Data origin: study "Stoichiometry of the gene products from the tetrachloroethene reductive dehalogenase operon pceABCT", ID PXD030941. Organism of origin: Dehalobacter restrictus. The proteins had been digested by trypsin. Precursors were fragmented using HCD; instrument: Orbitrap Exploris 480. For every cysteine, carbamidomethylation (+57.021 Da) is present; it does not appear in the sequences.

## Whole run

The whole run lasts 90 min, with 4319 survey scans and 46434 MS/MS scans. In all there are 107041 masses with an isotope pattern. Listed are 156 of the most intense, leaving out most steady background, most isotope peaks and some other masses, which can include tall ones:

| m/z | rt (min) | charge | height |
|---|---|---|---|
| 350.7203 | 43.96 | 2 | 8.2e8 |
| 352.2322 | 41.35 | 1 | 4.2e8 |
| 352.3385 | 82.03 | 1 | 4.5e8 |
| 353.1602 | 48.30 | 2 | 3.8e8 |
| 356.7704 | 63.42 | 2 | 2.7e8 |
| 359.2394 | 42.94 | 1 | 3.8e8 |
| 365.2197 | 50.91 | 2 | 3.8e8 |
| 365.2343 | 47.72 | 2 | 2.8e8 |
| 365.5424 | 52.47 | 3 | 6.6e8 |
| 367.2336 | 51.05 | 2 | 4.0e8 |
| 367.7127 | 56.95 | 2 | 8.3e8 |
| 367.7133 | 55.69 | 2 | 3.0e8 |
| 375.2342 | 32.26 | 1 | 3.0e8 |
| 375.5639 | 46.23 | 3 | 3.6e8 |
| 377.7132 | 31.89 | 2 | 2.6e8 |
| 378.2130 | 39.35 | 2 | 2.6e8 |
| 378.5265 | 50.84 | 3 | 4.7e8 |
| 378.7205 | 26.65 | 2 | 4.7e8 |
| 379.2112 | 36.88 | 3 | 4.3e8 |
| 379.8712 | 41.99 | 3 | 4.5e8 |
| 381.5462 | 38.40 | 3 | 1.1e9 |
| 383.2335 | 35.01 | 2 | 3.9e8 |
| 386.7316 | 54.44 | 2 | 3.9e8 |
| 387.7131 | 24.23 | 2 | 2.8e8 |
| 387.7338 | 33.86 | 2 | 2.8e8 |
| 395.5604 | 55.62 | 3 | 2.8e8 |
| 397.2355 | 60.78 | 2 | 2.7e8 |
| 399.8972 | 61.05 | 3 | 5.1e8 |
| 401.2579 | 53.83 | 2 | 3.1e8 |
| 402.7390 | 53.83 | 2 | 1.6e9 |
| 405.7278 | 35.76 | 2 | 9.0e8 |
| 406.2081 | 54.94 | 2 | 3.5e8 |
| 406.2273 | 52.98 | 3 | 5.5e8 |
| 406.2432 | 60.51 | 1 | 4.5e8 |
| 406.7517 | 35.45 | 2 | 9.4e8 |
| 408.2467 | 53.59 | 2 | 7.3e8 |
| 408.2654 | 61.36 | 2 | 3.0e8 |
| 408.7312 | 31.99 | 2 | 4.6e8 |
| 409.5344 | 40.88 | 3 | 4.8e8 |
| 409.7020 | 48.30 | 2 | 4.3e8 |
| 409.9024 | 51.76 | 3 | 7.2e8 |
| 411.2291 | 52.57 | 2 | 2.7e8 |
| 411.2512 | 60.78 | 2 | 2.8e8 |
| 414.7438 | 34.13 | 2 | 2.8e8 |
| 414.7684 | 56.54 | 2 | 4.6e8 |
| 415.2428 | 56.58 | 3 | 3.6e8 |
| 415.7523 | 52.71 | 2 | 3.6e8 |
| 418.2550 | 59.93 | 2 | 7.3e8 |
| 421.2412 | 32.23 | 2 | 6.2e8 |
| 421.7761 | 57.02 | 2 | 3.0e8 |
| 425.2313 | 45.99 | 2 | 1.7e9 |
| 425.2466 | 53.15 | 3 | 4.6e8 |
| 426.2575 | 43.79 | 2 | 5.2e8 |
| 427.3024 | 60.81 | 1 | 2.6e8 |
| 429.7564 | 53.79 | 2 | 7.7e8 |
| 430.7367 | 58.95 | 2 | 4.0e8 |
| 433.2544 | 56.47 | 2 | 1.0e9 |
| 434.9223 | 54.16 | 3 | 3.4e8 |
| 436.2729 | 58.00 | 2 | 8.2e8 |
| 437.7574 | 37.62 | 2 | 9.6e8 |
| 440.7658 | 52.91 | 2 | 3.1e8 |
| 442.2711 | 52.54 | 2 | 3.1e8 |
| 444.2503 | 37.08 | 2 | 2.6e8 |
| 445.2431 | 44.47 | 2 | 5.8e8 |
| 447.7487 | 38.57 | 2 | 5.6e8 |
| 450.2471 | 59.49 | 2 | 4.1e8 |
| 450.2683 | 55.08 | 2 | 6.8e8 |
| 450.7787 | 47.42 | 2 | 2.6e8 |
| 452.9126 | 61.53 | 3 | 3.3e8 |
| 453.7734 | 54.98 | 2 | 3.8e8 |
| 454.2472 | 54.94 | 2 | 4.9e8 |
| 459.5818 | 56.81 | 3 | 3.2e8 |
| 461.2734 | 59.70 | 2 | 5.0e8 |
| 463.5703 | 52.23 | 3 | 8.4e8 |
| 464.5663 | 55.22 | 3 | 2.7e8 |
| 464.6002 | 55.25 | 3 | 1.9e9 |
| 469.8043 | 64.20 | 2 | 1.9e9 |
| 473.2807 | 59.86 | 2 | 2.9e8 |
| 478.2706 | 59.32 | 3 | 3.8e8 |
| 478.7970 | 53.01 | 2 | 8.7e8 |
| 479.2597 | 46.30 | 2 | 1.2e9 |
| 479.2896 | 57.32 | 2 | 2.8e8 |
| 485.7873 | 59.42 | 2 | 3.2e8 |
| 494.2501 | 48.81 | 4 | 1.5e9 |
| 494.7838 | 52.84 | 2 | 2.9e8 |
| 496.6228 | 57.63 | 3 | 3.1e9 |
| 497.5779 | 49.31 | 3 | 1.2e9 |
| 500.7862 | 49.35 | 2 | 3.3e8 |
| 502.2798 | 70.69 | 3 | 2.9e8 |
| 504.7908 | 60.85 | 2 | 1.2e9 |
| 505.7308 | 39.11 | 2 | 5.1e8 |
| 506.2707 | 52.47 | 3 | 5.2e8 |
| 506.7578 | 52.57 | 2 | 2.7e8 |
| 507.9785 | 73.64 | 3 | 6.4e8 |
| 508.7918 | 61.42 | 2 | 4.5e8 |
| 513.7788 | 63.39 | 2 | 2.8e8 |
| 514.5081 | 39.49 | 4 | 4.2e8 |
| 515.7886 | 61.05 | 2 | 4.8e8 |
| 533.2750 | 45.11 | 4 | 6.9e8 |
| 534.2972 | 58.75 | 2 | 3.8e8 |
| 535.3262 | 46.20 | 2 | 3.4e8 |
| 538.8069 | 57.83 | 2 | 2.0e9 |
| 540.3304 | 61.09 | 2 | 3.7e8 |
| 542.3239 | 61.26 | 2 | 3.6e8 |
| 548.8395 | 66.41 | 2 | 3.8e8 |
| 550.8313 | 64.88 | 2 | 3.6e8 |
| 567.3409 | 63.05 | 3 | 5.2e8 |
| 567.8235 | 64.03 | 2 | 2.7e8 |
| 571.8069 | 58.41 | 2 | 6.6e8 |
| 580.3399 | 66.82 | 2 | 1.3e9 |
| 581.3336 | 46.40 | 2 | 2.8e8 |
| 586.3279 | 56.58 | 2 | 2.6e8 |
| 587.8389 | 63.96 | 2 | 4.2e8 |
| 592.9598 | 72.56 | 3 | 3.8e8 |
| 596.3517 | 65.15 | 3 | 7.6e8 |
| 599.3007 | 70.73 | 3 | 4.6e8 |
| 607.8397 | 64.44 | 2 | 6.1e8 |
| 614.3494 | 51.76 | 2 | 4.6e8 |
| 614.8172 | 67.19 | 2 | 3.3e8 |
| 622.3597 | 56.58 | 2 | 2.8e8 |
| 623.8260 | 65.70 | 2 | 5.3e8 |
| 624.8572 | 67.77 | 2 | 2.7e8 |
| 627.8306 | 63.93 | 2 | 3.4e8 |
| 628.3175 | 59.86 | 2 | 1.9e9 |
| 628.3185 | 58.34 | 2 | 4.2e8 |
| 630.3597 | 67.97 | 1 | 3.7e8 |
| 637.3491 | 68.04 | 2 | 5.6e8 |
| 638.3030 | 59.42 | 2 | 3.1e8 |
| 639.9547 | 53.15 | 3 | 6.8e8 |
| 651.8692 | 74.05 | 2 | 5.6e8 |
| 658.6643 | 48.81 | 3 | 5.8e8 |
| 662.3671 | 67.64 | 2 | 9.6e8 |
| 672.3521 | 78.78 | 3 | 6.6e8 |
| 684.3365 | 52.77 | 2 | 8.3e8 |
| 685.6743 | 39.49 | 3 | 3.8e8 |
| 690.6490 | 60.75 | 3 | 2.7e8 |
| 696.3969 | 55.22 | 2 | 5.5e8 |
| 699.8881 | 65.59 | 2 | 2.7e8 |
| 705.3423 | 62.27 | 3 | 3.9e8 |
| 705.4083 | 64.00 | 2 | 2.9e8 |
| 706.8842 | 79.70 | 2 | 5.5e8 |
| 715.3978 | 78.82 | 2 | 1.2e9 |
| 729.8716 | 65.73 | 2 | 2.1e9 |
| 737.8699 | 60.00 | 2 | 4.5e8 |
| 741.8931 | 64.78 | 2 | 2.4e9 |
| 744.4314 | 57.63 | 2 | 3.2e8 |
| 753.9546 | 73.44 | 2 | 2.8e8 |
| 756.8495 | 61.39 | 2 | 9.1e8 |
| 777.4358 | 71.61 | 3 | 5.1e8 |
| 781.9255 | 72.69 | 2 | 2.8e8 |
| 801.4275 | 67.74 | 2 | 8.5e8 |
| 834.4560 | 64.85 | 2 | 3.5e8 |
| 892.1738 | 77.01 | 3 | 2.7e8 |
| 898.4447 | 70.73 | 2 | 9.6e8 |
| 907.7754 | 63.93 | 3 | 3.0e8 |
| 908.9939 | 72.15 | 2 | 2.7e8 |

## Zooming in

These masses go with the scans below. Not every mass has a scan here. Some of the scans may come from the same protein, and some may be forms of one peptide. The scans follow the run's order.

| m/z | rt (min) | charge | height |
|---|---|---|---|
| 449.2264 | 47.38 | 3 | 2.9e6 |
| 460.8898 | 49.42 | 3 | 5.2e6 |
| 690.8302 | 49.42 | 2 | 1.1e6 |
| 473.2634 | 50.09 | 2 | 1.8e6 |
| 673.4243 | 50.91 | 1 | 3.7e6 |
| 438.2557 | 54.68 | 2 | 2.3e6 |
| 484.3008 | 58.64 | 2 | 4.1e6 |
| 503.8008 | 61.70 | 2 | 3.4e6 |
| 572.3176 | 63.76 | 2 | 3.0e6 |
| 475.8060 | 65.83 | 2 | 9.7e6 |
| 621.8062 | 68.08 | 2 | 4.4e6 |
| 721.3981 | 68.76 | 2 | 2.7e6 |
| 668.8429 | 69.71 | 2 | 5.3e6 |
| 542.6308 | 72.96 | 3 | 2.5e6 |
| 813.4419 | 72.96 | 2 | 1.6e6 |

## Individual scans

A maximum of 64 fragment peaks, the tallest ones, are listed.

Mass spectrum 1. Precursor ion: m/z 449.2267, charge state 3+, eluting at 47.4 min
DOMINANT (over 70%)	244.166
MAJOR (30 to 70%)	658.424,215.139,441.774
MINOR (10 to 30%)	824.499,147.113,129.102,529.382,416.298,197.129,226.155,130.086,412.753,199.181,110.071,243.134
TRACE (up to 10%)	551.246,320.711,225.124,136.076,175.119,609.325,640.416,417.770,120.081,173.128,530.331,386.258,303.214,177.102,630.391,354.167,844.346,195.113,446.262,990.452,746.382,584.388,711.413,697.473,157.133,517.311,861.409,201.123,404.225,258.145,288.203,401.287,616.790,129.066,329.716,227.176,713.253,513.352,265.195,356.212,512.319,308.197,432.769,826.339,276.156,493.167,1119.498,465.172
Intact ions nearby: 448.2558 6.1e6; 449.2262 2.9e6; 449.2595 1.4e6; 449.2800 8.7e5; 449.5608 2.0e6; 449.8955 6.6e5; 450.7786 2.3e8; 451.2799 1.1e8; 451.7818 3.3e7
Hits:
  ILEEDHYGLEK, very strong, 99%
Source protein: Lon protease (lon, A0A857DM85)
Fragment matches: y1 at 147.113, y1-H2O at 129.102, y1-NH3 at 130.086, a2 at 199.181, imm H at 110.071, y9-H2O 2+ at 551.246, imm Y at 136.076, y5 at 609.325, y4 at 446.262, y8 at 990.452, y6 at 746.382, y7 at 861.409, y2-H2O at 258.145, y10 2+ at 616.790, b2 at 227.176, y2 at 276.156, y9 at 1119.498
Probable co-eluting peptide: SLIAPLRK, charge 2, m/z 449.30; its peaks: b2 at 201.123, y2 at 303.214, y3 at 416.298, y4 at 513.352, y5 at 584.388, y6 at 697.473

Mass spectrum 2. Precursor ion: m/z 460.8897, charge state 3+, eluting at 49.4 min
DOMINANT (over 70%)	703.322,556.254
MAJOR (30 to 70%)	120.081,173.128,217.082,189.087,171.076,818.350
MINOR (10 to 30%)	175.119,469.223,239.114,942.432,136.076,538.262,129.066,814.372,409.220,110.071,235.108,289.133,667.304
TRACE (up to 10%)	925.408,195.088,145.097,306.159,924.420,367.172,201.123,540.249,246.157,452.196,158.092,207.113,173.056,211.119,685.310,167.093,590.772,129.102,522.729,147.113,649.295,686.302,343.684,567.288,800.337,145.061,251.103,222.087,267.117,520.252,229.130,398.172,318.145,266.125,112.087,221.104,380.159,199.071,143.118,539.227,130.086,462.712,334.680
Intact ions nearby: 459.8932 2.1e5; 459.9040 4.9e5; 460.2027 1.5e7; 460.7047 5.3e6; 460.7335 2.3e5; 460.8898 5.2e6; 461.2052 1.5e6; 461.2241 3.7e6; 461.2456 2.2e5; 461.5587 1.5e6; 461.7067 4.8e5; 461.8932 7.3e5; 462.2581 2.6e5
Hits:
  SLTHQFEEYAR, very strong, 99%
Source protein: Lon protease (lon, A0A857DM85)
Fragment matches: imm F at 120.081, a2 at 173.128, y1 at 175.119, y7 at 942.432, imm Y at 136.076, y4 at 538.262, y6 at 814.372, y3 at 409.220, imm H at 110.071, y5 at 667.304, y7-NH3 at 925.408, y7-H2O at 924.420, internal THQ at 367.172, b2 at 201.123, y8 2+ at 540.249, y2 at 246.157, y1-NH3 at 158.092, y9 2+ at 590.772, y5-H2O at 649.295, b5 at 567.288, y4-H2O at 520.252, y2-NH3 at 229.130, imm R-NH3 at 112.087, y7-H2O 2+ at 462.712

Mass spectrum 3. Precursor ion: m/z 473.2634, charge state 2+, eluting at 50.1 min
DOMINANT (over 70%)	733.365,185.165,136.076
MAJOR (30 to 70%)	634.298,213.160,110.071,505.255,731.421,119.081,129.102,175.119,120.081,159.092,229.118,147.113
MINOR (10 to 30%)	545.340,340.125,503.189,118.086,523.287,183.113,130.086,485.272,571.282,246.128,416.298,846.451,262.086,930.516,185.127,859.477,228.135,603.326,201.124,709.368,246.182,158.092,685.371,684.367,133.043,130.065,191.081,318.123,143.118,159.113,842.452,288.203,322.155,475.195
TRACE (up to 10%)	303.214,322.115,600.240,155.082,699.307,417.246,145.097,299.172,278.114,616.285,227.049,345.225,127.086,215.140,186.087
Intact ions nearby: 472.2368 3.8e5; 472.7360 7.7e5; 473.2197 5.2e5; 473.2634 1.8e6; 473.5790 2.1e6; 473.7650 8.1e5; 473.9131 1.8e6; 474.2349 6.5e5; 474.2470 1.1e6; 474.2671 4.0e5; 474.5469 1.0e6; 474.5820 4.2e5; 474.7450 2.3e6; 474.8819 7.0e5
Hits:
  VLVEGICR, strong, 90%
Source protein: Lon protease (lon, A0A857DM85)
Fragment matches: y6 at 733.365, a2 at 185.165, y5 at 634.298, b2 at 213.160, y4 at 505.255, y1 at 175.119, y7 at 846.451, y1-NH3 at 158.092, imm C(cam) at 133.043, y2-NH3 at 318.123, y5-H2O at 616.285

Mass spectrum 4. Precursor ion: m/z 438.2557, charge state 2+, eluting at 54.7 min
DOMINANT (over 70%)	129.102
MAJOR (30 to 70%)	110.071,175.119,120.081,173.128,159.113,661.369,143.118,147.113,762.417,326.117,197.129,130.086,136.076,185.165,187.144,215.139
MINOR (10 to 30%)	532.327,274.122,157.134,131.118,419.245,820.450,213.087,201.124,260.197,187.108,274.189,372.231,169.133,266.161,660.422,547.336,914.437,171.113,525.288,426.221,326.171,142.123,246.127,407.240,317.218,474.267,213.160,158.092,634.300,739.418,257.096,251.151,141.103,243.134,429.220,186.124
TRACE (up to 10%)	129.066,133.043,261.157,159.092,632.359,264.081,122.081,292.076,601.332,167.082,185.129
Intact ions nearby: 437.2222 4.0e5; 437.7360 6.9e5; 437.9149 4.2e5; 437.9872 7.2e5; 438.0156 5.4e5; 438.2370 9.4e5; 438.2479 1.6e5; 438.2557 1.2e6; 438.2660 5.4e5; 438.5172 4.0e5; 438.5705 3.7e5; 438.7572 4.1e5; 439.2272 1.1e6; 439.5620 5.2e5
Hits:
  LTELIMR, moderate, 75%
  LTEIIMR, very weak, 20%
Leucine and isoleucine cannot be told apart here.
Source protein: Lon protease (lon, A0A857DM85)
Fragment matches under the best match: y1 at 175.119, y5 at 661.369, y6 at 762.417, b2-H2O at 197.129, a2 at 187.144, b2 at 215.139, y4 at 532.327, y3 at 419.245, b3-H2O at 326.171, y1-NH3 at 158.092

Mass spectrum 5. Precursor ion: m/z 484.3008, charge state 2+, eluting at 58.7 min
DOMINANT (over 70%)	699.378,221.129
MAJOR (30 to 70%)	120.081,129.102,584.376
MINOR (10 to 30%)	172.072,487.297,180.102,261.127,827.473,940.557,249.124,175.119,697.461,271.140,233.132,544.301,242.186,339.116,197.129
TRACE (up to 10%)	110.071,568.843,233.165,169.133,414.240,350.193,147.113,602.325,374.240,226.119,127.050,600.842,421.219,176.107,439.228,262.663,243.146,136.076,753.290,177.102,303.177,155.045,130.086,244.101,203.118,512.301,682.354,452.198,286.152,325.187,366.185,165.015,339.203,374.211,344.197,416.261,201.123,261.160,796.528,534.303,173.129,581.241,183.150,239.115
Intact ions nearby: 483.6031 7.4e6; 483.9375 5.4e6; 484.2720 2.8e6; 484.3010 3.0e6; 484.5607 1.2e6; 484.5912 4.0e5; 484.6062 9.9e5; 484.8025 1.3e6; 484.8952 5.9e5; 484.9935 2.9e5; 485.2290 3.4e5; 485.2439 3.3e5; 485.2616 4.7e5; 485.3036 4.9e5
Hits:
  GNVLPIGGLK, strong, 90%
Source protein: Lon protease (lon, A0A857DM85)
Fragment matches: y1-H2O at 129.102, y6 at 584.376, b2 at 172.072, y7 at 697.461, b3 at 271.140, y2-H2O at 242.186, y1 at 147.113, y4 at 374.240, a3 at 243.146, b2-NH3 at 155.045, y1-NH3 at 130.086, y8 at 796.528
Probable co-eluting peptide: TFLM(+15.99)LKPDAIQR, charge 3, m/z 483.60; its peaks: y1 at 175.119, b2 at 249.124, y2 at 303.177, y3 at 416.261, y4 at 487.297, y5 at 602.325, y6 at 699.378, y7 at 827.473, y8 at 940.557

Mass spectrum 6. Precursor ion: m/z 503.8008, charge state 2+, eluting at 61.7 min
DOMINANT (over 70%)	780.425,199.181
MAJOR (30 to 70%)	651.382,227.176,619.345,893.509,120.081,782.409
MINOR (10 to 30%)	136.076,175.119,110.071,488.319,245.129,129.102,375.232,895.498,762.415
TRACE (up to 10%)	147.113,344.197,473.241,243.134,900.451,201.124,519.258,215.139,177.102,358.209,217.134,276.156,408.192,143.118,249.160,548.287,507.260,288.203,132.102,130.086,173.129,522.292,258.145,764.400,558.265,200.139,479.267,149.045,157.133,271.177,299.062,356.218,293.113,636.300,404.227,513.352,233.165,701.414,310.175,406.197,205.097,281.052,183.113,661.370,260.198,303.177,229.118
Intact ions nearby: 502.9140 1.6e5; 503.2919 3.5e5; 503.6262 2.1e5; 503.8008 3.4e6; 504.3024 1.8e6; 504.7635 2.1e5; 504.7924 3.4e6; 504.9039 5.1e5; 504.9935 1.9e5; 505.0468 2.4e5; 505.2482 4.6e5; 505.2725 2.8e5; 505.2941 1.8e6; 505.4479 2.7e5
Hits:
  ILEYLSIR, very strong, 99%
Source protein: Lon protease (lon, A0A857DM85)
Fragment matches: y6 at 780.425, a2 at 199.181, y5 at 651.382, b2 at 227.176, y7 at 893.509, imm Y at 136.076, y1 at 175.119, y4 at 488.319, y3 at 375.232, y6-H2O at 762.415, internal LE at 243.134, internal LS at 201.124, internal LE-CO at 215.139, y3-NH3 at 358.209, y2 at 288.203, internal LS-CO at 173.129, y2-NH3 at 271.177, b3 at 356.218, internal EY at 293.113, internal LEY at 406.197, internal LS-H2O at 183.113

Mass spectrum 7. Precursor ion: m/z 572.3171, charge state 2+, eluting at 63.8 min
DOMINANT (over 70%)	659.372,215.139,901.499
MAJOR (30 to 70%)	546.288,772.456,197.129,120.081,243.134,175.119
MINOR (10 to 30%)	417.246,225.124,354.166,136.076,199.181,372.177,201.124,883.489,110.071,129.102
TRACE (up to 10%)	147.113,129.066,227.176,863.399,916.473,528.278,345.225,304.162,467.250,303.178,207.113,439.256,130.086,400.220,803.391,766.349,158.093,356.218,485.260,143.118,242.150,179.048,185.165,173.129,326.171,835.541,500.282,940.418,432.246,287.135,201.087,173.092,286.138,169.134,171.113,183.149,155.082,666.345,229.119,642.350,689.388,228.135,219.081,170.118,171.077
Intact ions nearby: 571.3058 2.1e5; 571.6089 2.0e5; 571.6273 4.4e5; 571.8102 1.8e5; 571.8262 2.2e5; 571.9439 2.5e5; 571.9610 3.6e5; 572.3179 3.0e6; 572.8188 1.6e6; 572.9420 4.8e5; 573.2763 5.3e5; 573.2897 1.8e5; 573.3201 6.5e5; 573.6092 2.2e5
Hits:
  EIEILELER, very strong, 99%
Source protein: Lon protease (lon, A0A857DM85)
Fragment matches: y5 at 659.372, a2 at 215.139, y7 at 901.499, y4 at 546.288, y6 at 772.456, b2 at 243.134, y1 at 175.119, y3 at 417.246, b2-H2O at 225.124, b3-H2O at 354.166, internal IL-CO at 199.181, b3 at 372.177, y7-H2O at 883.489, internal IL at 227.176, y4-H2O at 528.278, y2 at 304.162, b4-H2O at 467.250, y3-NH3 at 400.220, y1-NH3 at 158.093, internal IEI at 356.218, b4 at 485.260, y2-NH3 at 287.135, y5-NH3 at 642.350

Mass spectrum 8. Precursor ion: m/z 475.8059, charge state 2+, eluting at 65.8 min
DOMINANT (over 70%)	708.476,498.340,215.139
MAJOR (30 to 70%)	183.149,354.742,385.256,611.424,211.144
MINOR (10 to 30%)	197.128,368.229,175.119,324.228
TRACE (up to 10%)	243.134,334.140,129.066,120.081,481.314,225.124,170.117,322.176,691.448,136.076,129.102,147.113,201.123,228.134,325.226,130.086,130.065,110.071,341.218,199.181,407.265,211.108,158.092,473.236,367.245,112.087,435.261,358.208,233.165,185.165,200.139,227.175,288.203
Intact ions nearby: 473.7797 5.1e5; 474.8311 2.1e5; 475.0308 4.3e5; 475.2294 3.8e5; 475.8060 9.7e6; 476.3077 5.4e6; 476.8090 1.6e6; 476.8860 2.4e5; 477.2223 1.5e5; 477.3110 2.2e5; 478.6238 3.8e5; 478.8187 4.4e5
Hits:
  EIPILPLR, moderate, 75%
  ELPLLPLR, very weak, 20%
Leucine and isoleucine cannot be told apart here.
Source protein: Lon protease (lon, A0A857DM85)
Fragment matches under the best match: y6 at 708.476, y4 at 498.340, a2 at 215.139, internal IP-CO at 183.149, y6 2+ at 354.742, y3 at 385.256, y5 at 611.424, internal IP at 211.144, y3-NH3 at 368.229, y1 at 175.119, internal IPI at 324.228, b2 at 243.134, y4-NH3 at 481.314, b2-H2O at 225.124, b3-H2O at 322.176, y6-NH3 at 691.448, internal IL-CO at 199.181, y1-NH3 at 158.092, y3-H2O at 367.245, imm R-NH3 at 112.087, b4-H2O at 435.261, internal IL at 227.175, y2 at 288.203

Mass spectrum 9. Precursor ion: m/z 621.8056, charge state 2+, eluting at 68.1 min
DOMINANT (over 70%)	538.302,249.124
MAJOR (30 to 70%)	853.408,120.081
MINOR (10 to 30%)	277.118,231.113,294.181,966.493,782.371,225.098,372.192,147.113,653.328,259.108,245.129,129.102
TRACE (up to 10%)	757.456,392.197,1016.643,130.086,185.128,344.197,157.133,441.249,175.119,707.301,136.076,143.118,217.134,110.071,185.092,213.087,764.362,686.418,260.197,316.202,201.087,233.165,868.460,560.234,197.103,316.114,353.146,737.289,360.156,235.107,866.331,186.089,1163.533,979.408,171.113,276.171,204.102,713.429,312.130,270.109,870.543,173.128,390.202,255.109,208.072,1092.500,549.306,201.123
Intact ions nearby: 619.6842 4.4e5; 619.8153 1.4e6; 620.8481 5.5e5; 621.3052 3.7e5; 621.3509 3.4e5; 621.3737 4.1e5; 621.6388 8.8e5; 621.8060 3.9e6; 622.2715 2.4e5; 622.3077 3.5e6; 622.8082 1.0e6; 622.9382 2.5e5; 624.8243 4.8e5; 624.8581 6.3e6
Hits:
  EFLAEDPFFK, very strong, 99%
Source protein: Lon protease (lon, A0A857DM85)
Fragment matches: y4 at 538.302, a2 at 249.124, y7 at 853.408, imm F at 120.081, b2 at 277.118, y2 at 294.181, y8 at 966.493, y6 at 782.371, b3-H2O at 372.192, y1 at 147.113, y5 at 653.328, b2-H2O at 259.108, internal PF at 245.129, y1-H2O at 129.102, internal PFF at 392.197, y1-NH3 at 130.086, internal LA at 185.128, internal LA-CO at 157.133, y3 at 441.249, internal PF-CO at 217.134, internal DP-CO at 185.092, internal DP at 213.087, y6-H2O at 764.362, internal AE at 201.087, internal AED at 316.114, internal DPF at 360.156, y2-H2O at 276.171, b3 at 390.202

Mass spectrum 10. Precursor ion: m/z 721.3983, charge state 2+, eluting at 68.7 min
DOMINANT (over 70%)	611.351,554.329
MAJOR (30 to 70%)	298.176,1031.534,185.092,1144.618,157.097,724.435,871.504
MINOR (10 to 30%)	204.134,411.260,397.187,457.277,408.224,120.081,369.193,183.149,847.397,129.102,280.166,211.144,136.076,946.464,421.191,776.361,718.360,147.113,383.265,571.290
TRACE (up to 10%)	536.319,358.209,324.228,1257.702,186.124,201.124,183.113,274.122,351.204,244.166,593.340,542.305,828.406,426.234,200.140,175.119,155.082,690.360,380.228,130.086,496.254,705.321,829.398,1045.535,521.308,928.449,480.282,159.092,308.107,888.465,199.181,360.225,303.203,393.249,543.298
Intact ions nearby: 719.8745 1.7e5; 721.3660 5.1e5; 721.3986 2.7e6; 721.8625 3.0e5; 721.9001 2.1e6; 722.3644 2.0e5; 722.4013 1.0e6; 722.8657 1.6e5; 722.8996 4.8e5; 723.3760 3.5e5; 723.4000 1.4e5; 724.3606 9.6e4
Hits:
  SPILCFIGPPGVGK, very strong, 99%
Source protein: Lon protease (lon, A0A857DM85)
Fragment matches: y7 at 611.351, y6 at 554.329, b3 at 298.176, y10 at 1031.534, b2 at 185.092, y11 at 1144.618, a2 at 157.097, y8 at 724.435, y9 at 871.504, y2 at 204.134, b4 at 411.260, y5 at 457.277, internal PPGVG at 408.224, imm F at 120.081, internal PI-CO at 183.149, y1-H2O at 129.102, b3-H2O at 280.166, internal PI at 211.144, internal LCF at 421.191, b6 at 718.360, y1 at 147.113, a4 at 383.265, b5 at 571.290, internal PIL at 324.228, y12 at 1257.702, y2-H2O at 186.124, internal LC at 274.122, internal PPGV at 351.204, internal GP at 155.082, a6 at 690.360, y1-NH3 at 130.086, internal CF at 308.107, b8 at 888.465, y4 at 360.225, y3 at 303.203, b4-H2O at 393.249, a5 at 543.298

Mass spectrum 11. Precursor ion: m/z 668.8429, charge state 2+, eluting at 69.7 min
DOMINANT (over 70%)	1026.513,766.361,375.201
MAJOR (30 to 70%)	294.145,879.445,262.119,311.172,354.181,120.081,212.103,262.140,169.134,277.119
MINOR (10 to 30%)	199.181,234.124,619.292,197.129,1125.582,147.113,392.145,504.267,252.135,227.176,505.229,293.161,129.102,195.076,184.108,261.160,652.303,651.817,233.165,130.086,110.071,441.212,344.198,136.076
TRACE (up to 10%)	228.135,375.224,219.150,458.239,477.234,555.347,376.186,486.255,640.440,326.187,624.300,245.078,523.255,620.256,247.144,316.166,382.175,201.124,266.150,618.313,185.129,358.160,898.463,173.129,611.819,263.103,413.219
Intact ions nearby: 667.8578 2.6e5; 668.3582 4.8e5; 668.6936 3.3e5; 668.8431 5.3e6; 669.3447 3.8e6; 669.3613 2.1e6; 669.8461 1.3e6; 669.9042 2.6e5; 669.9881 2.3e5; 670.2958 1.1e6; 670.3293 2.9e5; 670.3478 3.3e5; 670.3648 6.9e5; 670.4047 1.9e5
Hits:
  NPVFLFDEIDK, very strong, 99%
Source protein: Lon protease (lon, A0A857DM85)
Fragment matches: y8 at 1026.513, y6 at 766.361, b3-NH3 at 294.145, y7 at 879.445, b3 at 311.172, imm F at 120.081, b2 at 212.103, y2 at 262.140, internal PV-CO at 169.134, y5 at 619.292, internal PV at 197.129, y9 at 1125.582, y1 at 147.113, internal FDE at 392.145, y4 at 504.267, internal LFDE at 505.229, b3-H2O at 293.161, y1-H2O at 129.102, b2-NH3 at 195.076, a2 at 184.108, internal FL at 261.160, internal FL-CO at 233.165, y1-NH3 at 130.086, b4-NH3 at 441.212, internal PVF at 344.198, y3 at 375.224, internal VF-CO at 219.150, b4 at 458.239, internal LFD at 376.186, y4-H2O at 486.255, internal DE at 245.078, internal FLFD at 523.255, internal VF at 247.144, internal DEI at 358.160, y10 2+ at 611.819, internal FD at 263.103

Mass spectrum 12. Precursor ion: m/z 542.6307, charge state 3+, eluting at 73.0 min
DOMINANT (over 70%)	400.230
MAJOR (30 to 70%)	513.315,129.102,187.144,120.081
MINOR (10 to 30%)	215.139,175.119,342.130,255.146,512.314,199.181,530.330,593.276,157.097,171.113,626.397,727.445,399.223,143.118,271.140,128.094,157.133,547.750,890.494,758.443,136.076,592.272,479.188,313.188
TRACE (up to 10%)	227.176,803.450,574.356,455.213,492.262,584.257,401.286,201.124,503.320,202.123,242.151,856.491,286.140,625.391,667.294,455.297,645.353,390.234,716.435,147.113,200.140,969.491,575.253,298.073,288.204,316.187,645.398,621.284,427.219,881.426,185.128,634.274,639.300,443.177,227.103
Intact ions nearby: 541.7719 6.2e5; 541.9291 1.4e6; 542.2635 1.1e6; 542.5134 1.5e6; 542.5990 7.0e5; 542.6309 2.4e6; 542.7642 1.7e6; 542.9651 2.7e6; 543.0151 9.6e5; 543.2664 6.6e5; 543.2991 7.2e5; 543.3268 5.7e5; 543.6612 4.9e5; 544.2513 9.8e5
Hits:
  TLTPEDIETLLGAPR, very strong, 99%
Source protein: Lon protease (lon, A0A857DM85)
Fragment matches: y4 at 400.230, y5 at 513.315, a2 at 187.144, b2 at 215.139, y1 at 175.119, internal PED at 342.130, y2-NH3 at 255.146, y6 at 626.397, y7 at 727.445, internal PEDI at 455.213, internal PEDIE at 584.257, internal LGA at 242.151, y8 at 856.491, b3 at 316.187, b8-H2O at 881.426, b6-H2O at 639.300, internal TPED at 443.177

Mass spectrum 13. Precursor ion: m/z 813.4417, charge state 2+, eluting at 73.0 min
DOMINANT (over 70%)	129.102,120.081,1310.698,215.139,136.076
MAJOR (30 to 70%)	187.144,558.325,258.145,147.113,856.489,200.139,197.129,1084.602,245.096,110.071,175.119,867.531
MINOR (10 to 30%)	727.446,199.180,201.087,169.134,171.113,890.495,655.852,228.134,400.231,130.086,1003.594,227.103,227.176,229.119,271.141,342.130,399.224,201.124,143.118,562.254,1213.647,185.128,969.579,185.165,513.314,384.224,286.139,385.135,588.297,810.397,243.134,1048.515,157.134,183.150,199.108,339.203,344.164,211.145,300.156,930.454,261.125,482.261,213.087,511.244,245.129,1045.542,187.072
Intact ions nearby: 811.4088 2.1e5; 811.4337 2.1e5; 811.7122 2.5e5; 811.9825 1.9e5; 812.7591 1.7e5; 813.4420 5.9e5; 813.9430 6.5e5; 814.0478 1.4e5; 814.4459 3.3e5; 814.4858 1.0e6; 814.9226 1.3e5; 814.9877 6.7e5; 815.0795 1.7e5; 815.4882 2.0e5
Same neutral mass as scan 12, at another charge and at about the same time. Recurring here: that scan's b2, y1, y4, y5, y7 and y8.
Hits:
  TLTPEDIETLLGAPR, very strong, 99%
Source protein: Lon protease (lon, A0A857DM85)
Fragment matches: y12 at 1310.698, b2 at 215.139, a2 at 187.144, y8 at 856.489, b2-H2O at 197.129, y10 at 1084.602, y1 at 175.119, y7 at 727.446, y12 2+ at 655.852, y4 at 400.231, internal PED at 342.130, y11 at 1213.647, y9 at 969.579, y5 at 513.314, internal LGAP at 339.203

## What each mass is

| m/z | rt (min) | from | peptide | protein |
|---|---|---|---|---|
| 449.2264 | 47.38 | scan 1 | ILEEDHYGLEK | lon |
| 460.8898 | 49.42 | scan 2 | SLTHQFEEYAR | lon |
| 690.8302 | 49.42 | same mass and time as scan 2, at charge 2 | SLTHQFEEYAR | lon |
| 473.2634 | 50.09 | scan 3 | VLVEGICR | lon |
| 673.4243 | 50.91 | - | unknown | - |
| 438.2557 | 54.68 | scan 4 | LTELIMR (I or L uncertain) | lon |
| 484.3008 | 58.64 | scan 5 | GNVLPIGGLK | lon |
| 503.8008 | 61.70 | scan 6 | ILEYLSIR | lon |
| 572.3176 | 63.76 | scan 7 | EIEILELER | lon |
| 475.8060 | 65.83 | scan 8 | EIPILPLR (I or L uncertain) | lon |
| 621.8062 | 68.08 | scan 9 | EFLAEDPFFK | lon |
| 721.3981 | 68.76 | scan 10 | SPILCFIGPPGVGK | lon |
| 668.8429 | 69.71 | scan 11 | NPVFLFDEIDK | lon |
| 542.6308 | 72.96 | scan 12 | TLTPEDIETLLGAPR | lon |
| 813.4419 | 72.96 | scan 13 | TLTPEDIETLLGAPR | lon |

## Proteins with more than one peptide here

- Scans 1, 2, 3, 4, 5, 6, 7, 8, 9, 10, 11, 12 and 13: 12 peptides of Lon protease (lon, A0A857DM85). These scans cover residues 5-12, 85-92, 97-106, 128-138, 191-206, 314-324, 329-336, 344-357, 412-422, 564-578 and 706-715 of its 794 residues.